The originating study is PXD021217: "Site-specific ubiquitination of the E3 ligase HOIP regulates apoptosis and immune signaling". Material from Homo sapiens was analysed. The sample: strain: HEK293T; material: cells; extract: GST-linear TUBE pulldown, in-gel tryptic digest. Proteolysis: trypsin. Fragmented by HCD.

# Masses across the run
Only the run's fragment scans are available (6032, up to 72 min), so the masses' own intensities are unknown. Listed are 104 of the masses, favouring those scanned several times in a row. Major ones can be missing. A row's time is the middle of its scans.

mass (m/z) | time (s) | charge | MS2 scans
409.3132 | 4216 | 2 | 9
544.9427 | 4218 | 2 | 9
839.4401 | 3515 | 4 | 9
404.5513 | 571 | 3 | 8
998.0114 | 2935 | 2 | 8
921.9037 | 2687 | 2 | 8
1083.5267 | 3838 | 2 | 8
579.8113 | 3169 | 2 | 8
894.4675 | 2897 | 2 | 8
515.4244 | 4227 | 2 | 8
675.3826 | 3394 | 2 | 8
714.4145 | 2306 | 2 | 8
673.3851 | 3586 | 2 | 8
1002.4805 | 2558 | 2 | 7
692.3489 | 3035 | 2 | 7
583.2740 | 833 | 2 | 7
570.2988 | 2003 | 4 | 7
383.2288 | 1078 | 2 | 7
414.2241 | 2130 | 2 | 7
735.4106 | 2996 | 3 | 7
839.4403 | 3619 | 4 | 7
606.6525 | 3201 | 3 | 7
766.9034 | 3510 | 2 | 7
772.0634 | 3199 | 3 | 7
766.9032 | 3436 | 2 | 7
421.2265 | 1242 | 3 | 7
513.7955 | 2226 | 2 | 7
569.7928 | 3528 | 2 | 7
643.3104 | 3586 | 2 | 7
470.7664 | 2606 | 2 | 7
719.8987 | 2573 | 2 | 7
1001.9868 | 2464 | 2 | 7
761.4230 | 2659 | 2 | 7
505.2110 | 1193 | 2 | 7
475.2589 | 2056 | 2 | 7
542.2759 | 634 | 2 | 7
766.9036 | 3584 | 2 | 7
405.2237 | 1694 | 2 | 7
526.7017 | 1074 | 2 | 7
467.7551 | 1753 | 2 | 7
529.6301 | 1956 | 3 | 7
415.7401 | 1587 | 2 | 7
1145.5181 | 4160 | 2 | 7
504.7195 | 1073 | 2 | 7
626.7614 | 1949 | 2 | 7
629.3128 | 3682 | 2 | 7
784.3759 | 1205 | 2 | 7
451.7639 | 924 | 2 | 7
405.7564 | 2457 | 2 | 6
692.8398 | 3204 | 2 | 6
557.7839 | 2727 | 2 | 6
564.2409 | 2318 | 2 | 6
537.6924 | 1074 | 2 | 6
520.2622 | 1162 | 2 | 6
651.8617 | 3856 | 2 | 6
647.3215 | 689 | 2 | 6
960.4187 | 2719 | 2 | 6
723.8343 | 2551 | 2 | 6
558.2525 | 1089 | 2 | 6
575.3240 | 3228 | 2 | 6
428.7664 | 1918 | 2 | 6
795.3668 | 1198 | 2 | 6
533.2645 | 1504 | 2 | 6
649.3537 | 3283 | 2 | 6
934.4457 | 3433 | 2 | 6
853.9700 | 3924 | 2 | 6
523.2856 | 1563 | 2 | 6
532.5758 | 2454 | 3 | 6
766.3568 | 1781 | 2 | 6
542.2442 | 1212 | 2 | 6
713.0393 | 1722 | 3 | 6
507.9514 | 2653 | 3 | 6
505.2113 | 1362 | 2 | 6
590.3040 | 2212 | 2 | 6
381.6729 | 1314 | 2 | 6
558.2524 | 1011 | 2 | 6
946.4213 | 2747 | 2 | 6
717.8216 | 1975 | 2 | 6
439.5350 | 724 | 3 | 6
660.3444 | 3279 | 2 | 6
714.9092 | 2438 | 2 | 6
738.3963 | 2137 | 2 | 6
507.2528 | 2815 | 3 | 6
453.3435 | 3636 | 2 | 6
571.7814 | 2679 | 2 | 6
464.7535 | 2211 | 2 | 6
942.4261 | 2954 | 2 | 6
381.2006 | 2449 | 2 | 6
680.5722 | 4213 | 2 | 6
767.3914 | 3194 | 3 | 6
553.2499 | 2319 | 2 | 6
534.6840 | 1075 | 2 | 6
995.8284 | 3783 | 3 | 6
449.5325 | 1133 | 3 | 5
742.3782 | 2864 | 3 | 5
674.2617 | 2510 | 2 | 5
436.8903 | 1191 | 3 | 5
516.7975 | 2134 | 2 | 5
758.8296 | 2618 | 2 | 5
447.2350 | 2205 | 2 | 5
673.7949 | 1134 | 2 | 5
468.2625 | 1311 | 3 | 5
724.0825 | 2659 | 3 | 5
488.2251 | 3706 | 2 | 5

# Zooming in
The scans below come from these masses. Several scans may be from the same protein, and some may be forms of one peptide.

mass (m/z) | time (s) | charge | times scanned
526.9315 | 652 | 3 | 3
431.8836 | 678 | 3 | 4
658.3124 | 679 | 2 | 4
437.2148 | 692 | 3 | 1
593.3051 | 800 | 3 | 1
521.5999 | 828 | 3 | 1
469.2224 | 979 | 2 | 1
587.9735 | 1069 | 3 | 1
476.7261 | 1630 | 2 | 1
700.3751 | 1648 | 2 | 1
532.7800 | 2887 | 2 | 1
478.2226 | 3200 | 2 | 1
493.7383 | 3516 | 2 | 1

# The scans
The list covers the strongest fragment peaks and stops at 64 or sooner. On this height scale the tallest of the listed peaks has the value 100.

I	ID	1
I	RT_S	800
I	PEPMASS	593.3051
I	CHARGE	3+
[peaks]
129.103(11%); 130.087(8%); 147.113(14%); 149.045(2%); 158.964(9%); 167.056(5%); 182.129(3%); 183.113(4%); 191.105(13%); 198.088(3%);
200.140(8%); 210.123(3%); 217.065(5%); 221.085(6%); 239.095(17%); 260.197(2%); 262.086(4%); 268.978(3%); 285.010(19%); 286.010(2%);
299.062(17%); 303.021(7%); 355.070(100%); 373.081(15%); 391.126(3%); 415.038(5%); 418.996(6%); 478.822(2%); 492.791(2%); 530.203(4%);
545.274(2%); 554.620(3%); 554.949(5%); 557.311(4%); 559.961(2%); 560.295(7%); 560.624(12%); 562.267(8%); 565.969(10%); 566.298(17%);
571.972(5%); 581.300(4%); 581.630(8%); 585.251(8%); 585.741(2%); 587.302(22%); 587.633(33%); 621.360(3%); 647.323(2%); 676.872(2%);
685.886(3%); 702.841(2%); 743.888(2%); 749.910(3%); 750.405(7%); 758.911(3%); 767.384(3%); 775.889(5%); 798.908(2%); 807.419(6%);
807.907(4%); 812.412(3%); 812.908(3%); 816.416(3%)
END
Leading candidate: M[Oxidation]NEEKEELKKQVEK, 60%; else something unlisted, 40%
Protein: TNFAIP3-interacting protein 1 (TNIP1, Q15025), if the peptide is right
Assigned peaks: 129.10: y1-H2O; 130.09: y1-NH3; 147.11: y1; 198.09: b2-CH4SO; 262.09: b2; 391.13: b3; 492.79: y8-NH3^2; 557.31: y9-NH3^2; 571.97: prec-CH4SO^3; 587.30: prec-H2O^3; 587.63: prec-NH3^3; 621.36: y10-NH3^2; 685.89: y11-NH3^2; 749.91: y12-H2O^2; 750.41: y12-NH3^2; 758.91: y12^2; 807.42: y13-NH3^2; 816.42: b13^2

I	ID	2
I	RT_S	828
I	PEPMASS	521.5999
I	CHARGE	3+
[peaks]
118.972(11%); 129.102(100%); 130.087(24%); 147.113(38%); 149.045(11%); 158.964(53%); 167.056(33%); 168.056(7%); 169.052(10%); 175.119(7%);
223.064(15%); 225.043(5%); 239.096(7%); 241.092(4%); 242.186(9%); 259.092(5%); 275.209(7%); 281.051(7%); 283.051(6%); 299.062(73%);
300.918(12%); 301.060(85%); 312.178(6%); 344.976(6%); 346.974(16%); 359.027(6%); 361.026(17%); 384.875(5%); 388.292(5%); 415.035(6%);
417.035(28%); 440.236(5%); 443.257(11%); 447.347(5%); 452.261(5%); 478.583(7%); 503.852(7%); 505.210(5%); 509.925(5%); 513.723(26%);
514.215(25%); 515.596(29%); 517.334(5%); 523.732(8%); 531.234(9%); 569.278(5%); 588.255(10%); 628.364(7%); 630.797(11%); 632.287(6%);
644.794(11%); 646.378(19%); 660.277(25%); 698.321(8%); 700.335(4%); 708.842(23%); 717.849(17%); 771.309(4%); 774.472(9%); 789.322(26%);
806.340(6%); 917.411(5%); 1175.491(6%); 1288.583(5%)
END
Leading candidate: ERMNEEKEELKK, 99%
Protein: TNFAIP3-interacting protein 1 (TNIP1, Q15025)
Assigned peaks: 129.10: y1-H2O; 130.09: y1-NH3; 147.11: y1; 275.21: y2; 388.29: y3; 443.26: y7-H2O^2; 452.26: y7^2; 478.58: y11^3; 515.60: prec-H2O^3; 517.33: y4; 523.73: b8^2; 531.23: b4; 588.26: b9^2; 628.36: y5-H2O; 644.79: b10^2; 646.38: y5; 660.28: b5; 700.34: b11-NH3^2; 708.84: b11^2; 771.31: b6-H2O; 774.47: y6; 789.32: b6; 917.41: b7; 1175.49: b9; 1288.58: b10

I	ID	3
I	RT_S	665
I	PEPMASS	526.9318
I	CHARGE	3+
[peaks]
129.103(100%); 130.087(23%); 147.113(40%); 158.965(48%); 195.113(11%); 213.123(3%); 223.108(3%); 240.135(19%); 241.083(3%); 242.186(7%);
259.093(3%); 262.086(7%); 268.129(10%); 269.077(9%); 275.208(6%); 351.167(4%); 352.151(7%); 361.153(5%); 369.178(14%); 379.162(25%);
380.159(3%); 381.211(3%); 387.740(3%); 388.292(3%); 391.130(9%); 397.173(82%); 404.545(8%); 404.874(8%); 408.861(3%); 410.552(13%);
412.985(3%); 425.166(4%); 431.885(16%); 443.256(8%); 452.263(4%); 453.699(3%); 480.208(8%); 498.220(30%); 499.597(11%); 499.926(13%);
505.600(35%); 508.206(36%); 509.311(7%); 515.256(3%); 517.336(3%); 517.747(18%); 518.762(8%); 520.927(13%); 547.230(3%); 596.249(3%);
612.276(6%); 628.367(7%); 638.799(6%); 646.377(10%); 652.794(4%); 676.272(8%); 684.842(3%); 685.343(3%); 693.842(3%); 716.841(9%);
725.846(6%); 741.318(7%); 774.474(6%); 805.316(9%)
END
Compared with scan 2, this peptide measures about 16.00 Da heavier. The peaks in common include that scan's y1, y2, y3, y4, y5, y6 and y7^2. Shifted by that mass, divided by the ion's charge: that scan's b4 to 547.23, b5 to 676.27, b6 to 805.32, b9^2 to 596.25, b10^2 to 652.79.
Leading candidate: ERM[Oxidation]NEEKEELKK, 99%
Protein: TNFAIP3-interacting protein 1 (TNIP1, Q15025)
Assigned peaks: 129.10: y1-H2O; 130.09: y1-NH3; 147.11: y1; 275.21: y2; 387.74: y6^2; 388.29: y3; 391.13: internal M[Oxidation]NE; 431.89: y10^3; 443.26: y7-H2O^2; 452.26: y7^2; 505.60: prec-CH4SO^3; 517.34: y4; 520.93: prec-H2O^3; 547.23: b4; 596.25: b9^2; 612.28: b5-CH4SO; 628.37: y5-H2O; 646.38: y5; 652.79: b10^2; 676.27: b5; 716.84: b11^2; 741.32: b6-CH4SO; 774.47: y6; 805.32: b6

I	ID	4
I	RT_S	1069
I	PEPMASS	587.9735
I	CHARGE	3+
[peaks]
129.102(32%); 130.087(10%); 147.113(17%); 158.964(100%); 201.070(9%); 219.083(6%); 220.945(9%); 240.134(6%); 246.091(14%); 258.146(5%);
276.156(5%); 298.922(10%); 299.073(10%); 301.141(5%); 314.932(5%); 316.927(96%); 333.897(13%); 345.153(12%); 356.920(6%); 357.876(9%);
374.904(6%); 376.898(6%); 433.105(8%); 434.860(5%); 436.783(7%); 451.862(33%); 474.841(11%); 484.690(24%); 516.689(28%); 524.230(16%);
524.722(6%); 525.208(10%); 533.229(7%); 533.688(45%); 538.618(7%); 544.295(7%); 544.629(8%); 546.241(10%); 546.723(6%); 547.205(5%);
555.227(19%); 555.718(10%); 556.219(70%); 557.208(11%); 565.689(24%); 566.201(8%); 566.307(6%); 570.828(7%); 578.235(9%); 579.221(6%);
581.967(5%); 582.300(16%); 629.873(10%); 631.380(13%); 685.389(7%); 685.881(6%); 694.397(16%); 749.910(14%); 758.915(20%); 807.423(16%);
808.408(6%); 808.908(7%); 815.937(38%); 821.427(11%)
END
Leading candidate: MNEEKEELKKQVEK, 99%
Protein: TNFAIP3-interacting protein 1 (TNIP1, Q15025)
Assigned peaks: 129.10: y1-H2O; 130.09: y1-NH3; 147.11: y1; 246.09: b2; 258.15: y2-H2O; 276.16: y2; 436.78: y7^2; 544.30: y13^3; 544.63: y13^3 M+1; 581.97: prec-H2O^3; 582.30: prec-NH3^3; 629.87: y10^2; 631.38: y5; 685.39: y11-H2O^2; 685.88: y11-NH3^2; 694.40: y11^2; 749.91: y12-H2O^2; 758.92: y12^2; 807.42: y13-NH3^2; 808.41: b13^2; 808.91: b13^2 M+1; 815.94: y13^2

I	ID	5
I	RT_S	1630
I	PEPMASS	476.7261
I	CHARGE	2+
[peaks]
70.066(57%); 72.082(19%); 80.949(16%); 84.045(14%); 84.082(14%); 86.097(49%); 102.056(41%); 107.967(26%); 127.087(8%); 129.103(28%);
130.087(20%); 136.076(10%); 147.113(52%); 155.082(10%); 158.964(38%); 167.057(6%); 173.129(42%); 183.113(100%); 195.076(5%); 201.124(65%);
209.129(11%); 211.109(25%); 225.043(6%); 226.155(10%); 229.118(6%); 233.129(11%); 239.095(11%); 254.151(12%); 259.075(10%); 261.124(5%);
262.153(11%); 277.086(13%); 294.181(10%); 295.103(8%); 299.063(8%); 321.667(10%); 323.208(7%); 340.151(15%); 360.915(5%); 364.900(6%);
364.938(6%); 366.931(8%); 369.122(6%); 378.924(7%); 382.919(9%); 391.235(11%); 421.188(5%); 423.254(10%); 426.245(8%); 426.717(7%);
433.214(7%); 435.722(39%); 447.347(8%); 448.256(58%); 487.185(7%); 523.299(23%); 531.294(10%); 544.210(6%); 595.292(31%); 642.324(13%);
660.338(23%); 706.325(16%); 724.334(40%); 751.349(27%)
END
Leading candidate: EVEM[Oxidation]GPFK, 99%
Protein: Cullin-associated NEDD8-dissociated protein 1 (CAND1, Q86VP6) (or a close relative)
Assigned peaks: 70.07: Imm-P; 72.08: Imm-V; 84.05: Imm-E-H2O; 84.08: Imm-K-NH3; 102.06: a1; 129.10: y1-H2O; 130.09: y1-NH3; 147.11: y1; 201.12: a2; 211.11: b2-H2O; 229.12: b2; 294.18: y2; 340.15: b3-H2O; 391.24: y3; 448.26: y4; 487.19: b4-H2O; 531.29: y5-CH4SO; 544.21: b5-H2O; 595.29: y5; 660.34: y6-CH4SO; 706.33: y6-H2O; 724.33: y6

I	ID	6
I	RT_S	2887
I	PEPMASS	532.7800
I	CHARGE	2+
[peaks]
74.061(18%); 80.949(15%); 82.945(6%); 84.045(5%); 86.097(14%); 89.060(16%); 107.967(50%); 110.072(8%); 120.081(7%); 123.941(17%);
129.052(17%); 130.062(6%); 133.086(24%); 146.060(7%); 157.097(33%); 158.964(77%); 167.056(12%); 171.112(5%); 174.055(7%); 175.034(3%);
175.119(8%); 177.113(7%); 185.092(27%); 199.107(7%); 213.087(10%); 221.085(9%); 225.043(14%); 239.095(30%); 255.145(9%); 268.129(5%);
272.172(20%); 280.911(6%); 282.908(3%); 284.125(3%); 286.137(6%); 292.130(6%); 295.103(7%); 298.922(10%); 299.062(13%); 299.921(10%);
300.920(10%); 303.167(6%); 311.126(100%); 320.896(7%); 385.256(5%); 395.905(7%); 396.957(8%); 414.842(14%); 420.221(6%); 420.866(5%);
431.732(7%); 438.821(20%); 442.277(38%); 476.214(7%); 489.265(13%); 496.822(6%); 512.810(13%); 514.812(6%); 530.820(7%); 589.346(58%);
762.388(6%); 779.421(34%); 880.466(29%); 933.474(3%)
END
Leading candidate: SPTW[Trp->Kynurenin]FGIPR, 90%
Protein: General transcription factor II-I (GTF2I, P78347)
Assigned peaks: 74.06: Imm-T; 86.10: Imm-L/I; 120.08: Imm-F; 157.10: a2; 175.12: y1; 185.09: b2; 255.15: y2-NH3; 268.13: b3-H2O; 272.17: y2; 286.14: b3; 385.26: y3; 431.73: y7-H2O^2; 442.28: y4; 476.21: b4; 489.27: y8^2; 589.35: y5; 762.39: y6-NH3; 779.42: y6; 880.47: y7

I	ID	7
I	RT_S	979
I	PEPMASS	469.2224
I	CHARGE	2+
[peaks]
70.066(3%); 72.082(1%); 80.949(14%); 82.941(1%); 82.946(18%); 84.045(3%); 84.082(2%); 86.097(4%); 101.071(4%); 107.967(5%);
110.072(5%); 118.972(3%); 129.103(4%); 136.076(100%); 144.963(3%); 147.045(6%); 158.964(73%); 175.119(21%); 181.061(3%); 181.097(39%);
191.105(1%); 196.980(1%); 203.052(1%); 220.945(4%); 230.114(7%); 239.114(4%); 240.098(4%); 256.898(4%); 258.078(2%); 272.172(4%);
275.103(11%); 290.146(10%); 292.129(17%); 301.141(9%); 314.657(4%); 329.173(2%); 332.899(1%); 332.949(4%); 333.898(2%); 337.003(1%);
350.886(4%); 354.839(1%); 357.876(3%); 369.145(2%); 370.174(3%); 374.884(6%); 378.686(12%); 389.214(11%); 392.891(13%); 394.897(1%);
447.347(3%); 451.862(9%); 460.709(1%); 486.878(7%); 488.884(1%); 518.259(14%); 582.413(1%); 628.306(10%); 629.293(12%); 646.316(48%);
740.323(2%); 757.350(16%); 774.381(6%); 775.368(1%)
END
Leading candidate: YQQEVDR, 99%
Protein: Kinesin-1 heavy chain (KIF5B, P33176) (or a close relative)
Assigned peaks: 72.08: Imm-V; 84.05: Imm-E-H2O; 101.07: Imm-Q; 136.08: Imm-Y; 175.12: y1; 275.10: b2-NH3; 290.15: y2; 292.13: b2; 314.66: y5-H2O^2; 378.69: y6-H2O^2; 389.21: y3; 460.71: prec-NH3^2; 518.26: y4; 628.31: y5-H2O; 629.29: y5-NH3; 646.32: y5; 757.35: y6-NH3; 774.38: y6

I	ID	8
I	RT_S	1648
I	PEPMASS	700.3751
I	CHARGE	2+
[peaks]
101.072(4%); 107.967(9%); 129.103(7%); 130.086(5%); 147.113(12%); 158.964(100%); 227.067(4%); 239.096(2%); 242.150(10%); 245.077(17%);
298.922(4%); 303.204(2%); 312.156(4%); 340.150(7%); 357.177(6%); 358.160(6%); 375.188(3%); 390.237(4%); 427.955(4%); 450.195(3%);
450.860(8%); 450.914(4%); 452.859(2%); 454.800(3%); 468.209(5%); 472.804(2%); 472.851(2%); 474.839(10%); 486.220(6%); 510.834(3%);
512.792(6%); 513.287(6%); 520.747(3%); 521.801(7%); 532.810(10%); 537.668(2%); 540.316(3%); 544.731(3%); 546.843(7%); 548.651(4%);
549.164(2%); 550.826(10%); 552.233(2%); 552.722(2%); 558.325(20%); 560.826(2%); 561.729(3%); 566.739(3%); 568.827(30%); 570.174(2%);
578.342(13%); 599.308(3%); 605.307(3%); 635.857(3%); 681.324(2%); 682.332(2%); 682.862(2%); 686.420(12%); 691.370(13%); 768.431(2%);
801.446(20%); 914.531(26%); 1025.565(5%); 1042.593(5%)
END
Leading candidate: EDLQLDKPASGVK, 99%
Protein: General transcription factor II-I (GTF2I, P78347)
Assigned peaks: 101.07: Imm-Q; 129.10: y1-H2O; 130.09: y1-NH3; 147.11: y1; 227.07: b2-H2O; 242.15: internal LQ; 245.08: b2; 303.20: y3; 340.15: b3-H2O; 357.18: internal DLQ; 358.16: b3; 390.24: y4; 468.21: b4-H2O; 486.22: b4; 512.79: y10-H2O^2; 513.29: y10-NH3^2; 521.80: y10^2; 540.32: y6-H2O; 558.33: y6; 578.34: y11^2; 599.31: b5; 635.86: y12^2; 686.42: y7; 691.37: prec-H2O^2; 801.45: y8; 914.53: y9; 1025.57: y10-NH3; 1042.59: y10

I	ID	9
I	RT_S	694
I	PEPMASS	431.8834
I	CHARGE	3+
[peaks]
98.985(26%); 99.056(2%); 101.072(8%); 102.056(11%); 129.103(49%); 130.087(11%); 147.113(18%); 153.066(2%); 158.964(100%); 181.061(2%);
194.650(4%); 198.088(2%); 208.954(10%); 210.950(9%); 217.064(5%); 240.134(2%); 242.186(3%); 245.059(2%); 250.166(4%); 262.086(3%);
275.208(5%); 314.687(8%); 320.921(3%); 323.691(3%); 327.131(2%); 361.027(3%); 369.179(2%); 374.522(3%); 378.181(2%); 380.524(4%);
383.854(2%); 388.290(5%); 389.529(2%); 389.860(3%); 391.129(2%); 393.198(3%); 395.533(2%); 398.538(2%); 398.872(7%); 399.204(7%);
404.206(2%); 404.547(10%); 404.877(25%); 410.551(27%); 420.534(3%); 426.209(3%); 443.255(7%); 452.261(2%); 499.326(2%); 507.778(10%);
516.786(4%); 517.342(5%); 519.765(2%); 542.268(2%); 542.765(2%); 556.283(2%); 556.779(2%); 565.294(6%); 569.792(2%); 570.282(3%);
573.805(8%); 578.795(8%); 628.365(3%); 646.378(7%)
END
Compared with scan 3, the neutral mass is about 285.15 Da lighter. Shared peaks include scan 3's y1, y2, y3, y4, y5 and y7^2. Moved by the same mass: that scan's b4 to 262.09 (b2 here), b5 to 391.13 (b3 here).
Leading candidate: M[Oxidation]NEEKEELKK, 99%
Protein: TNFAIP3-interacting protein 1 (TNIP1, Q15025)
Assigned peaks: 102.06: Imm-E; 129.10: y1-H2O; 130.09: y1-NH3; 147.11: y1; 194.65: y3^2; 198.09: b2-CH4SO; 245.06: b2-NH3; 250.17: y4-H2O^2; 262.09: b2; 275.21: y2; 314.69: y5-H2O^2; 323.69: y5^2; 327.13: b3-CH4SO; 388.29: y3; 391.13: b3; 410.55: prec-CH4SO^3; 426.21: prec-NH3^3; 443.26: y7-H2O^2; 452.26: y7^2; 499.33: y4-H2O; 507.78: y8-H2O^2; 516.79: y8^2; 517.34: y4; 565.29: y9-NH3^2; 573.81: y9^2; 628.37: y5-H2O; 646.38: y5

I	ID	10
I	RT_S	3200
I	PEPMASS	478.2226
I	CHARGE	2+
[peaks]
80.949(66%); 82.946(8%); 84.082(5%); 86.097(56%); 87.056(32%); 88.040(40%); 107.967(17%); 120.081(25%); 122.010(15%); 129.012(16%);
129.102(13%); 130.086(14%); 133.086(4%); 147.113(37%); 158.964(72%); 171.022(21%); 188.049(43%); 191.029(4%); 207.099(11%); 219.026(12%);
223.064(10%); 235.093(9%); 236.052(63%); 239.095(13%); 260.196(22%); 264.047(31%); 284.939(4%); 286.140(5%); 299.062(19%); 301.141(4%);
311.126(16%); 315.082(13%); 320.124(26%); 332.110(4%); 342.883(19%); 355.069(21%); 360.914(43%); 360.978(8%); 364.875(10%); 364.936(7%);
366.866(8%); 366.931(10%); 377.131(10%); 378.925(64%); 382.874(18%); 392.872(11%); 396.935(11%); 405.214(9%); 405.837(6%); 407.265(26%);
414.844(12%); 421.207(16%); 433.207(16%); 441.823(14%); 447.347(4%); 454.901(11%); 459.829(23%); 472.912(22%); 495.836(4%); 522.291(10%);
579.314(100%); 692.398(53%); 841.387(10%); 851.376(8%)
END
Leading candidate: NC[+45.9877]IGDFLK, 90%
Protein: Cullin-associated NEDD8-dissociated protein 1 (CAND1, Q86VP6)
Assigned peaks: 84.08: Imm-K-NH3; 86.10: Imm-L/I; 87.06: a1; 88.04: Imm-D; 120.08: Imm-F; 129.10: y1-H2O; 130.09: y1-NH3; 147.11: y1; 236.05: a2; 260.20: y2; 264.05: b2; 286.14: internal IGD; 320.12: internal GDF; 377.13: b3; 407.27: y3; 433.21: internal IGDF; 522.29: y4; 579.31: y5; 692.40: y6; 841.39: y7

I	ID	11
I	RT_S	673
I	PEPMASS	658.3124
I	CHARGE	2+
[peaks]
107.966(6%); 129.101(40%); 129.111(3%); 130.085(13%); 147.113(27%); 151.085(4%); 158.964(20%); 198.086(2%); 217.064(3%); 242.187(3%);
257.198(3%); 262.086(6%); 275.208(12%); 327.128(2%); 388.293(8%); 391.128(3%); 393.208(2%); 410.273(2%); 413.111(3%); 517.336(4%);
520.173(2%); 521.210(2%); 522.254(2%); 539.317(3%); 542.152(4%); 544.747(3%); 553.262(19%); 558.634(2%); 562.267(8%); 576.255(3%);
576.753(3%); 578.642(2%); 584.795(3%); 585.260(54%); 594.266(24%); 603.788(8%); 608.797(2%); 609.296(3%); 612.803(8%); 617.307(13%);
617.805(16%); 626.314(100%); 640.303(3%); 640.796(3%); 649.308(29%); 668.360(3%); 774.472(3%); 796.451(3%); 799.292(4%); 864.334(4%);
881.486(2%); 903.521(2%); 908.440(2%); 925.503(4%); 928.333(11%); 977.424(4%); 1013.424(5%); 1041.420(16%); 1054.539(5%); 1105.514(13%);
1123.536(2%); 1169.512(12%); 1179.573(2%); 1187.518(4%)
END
Compared with scan 9, this peptide measures about 21.98 Da heavier. Shared peaks include that scan's b2, b3, y1, y2, y3 and y4. Shifted by that mass, divided by the ion's charge: scan 9's y9^2 to 584.80.
Leading candidate: M[Oxidation]NEEKEELKK + a sodium ion in place of a proton (+21.982 Da) (site open), 90%
Protein: TNFAIP3-interacting protein 1 (TNIP1, Q15025)
Assigned peaks: 129.10: y1-H2O; 130.09: y1-NH3; 147.11: y1; 198.09: b2-CH4SO; 257.20: y2-H2O; 262.09: b2; 275.21: y2; 327.13: b3-CH4SO; 388.29: y3; 391.13: b3; 517.34: y4; 521.21: b8^2; 542.15: b4; 576.26: b9-H2O^2; 576.75: b9-NH3^2; 584.80: y9^2; 585.26: b9^2; 626.31: prec-CH4SO^2; 649.31: prec-H2O^2; 774.47: y6; 799.29: b6; 864.33: b7-CH4SO; 925.50: y7; 928.33: b7; 977.42: b8-CH4SO; 1013.42: a8; 1041.42: b8; 1054.54: y8; 1105.51: b9-CH4SO; 1169.51: b9

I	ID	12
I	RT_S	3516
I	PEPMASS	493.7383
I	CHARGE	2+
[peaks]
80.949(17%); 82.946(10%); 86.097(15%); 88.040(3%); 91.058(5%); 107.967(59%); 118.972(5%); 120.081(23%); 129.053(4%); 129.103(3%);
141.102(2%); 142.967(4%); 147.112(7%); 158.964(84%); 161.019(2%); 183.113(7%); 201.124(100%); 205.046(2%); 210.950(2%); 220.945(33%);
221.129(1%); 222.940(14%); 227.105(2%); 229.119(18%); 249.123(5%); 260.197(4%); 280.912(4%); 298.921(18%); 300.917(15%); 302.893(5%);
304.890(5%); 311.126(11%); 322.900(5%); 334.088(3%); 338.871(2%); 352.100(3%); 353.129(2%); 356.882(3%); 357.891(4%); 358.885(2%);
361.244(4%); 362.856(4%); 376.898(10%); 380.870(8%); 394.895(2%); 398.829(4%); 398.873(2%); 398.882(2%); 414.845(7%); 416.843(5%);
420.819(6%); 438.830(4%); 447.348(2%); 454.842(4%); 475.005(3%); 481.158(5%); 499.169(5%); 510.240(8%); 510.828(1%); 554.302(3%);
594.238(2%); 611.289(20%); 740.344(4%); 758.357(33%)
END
Leading candidate: DLFTC[+45.9877]TIK, 90%
Protein: Cullin-associated NEDD8-dissociated protein 1 (CAND1, Q86VP6)
Assigned peaks: 86.10: Imm-L/I; 88.04: a1; 120.08: Imm-F; 129.10: y1-H2O; 147.11: y1; 201.12: a2; 229.12: b2; 260.20: y2; 334.09: internal TC[+45.9877]T-H2O; 352.10: internal TC[+45.9877]T; 361.24: y3; 499.17: internal FTC[+45.9877]T; 510.24: y4; 611.29: y5; 740.34: y6-H2O; 758.36: y6

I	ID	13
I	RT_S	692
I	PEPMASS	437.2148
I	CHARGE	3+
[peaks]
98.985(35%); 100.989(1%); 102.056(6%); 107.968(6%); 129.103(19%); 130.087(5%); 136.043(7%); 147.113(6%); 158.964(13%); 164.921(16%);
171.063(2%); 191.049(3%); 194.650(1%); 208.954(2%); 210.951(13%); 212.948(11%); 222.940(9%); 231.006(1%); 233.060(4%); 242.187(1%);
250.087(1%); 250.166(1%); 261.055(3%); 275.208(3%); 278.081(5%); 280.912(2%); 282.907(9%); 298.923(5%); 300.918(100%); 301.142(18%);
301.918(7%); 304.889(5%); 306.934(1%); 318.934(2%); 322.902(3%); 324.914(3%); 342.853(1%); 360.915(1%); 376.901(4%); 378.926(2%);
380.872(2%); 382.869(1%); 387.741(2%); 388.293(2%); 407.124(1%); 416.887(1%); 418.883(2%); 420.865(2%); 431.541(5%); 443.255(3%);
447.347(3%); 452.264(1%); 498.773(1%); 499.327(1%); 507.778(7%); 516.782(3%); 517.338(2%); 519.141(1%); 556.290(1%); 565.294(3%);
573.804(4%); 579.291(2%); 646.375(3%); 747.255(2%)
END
Against scan 9, the neutral mass is about 15.99 Da heavier. The peaks in common include scan 9's y2, y3, y3^2, y4, y5, y7^2, y8^2 and y9^2. Shifted by that mass: scan 9's b2 to 278.08, b3 to 407.12.
Leading candidate: M[Dioxidation]NEEKEELKK, 90%
Protein: TNFAIP3-interacting protein 1 (TNIP1, Q15025)
Assigned peaks: 102.06: Imm-E; 129.10: y1-H2O; 130.09: y1-NH3; 136.04: a1; 147.11: y1; 194.65: y3^2; 250.09: a2; 250.17: y4-H2O^2; 261.06: b2-NH3; 275.21: y2; 278.08: b2; 382.87: y9^3; 387.74: y6^2; 388.29: y3; 407.12: b3; 431.54: prec-NH3^3; 443.26: y7-H2O^2; 452.26: y7^2; 499.33: y4-H2O; 507.78: y8-H2O^2; 516.78: y8^2; 517.34: y4; 519.14: b4-NH3; 565.29: y9-NH3^2; 573.80: y9^2; 646.38: y5

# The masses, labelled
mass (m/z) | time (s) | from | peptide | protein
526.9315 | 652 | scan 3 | ERM[Oxidation]NEEKEELKK | TNIP1
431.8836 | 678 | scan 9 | M[Oxidation]NEEKEELKK | TNIP1
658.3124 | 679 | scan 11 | M[Oxidation]NEEKEELKK and a sodium ion in place of a proton (+21.982 Da), position not fixed by the fragments | TNIP1
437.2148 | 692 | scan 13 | M[Dioxidation]NEEKEELKK | TNIP1
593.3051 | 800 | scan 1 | M[Oxidation]NEEKEELKKQVEK (uncertain) | TNIP1, if the peptide is right
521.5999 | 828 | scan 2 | ERMNEEKEELKK | TNIP1
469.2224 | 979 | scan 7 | YQQEVDR | KIF5B (or a close relative)
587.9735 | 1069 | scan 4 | MNEEKEELKKQVEK | TNIP1
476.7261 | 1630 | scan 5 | EVEM[Oxidation]GPFK | CAND1 (or a close relative)
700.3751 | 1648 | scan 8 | EDLQLDKPASGVK | GTF2I
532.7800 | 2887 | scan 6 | SPTW[Trp->Kynurenin]FGIPR | GTF2I
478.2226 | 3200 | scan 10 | NC[+45.9877]IGDFLK | CAND1
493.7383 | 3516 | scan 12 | DLFTC[+45.9877]TIK | CAND1

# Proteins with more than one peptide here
- Scans 2, 3, 4, 9, 11 and 13: 3 peptides of TNFAIP3-interacting protein 1 (TNIP1, Q15025). These scans cover residues 481-496 of its 636 residues. Scan 1 may belong here too.
- Scans 5, 10 and 12: 3 peptides of Cullin-associated NEDD8-dissociated protein 1 (CAND1, Q86VP6). These scans cover residues 567-574, 1006-1013 and 1065-1072 of its 1230 residues. 1 of the peptides could also come from a close relative.
- Scans 6 and 8: 2 peptides of General transcription factor II-I (GTF2I, P78347). These scans cover residues 444-456 and 620-628 of its 998 residues.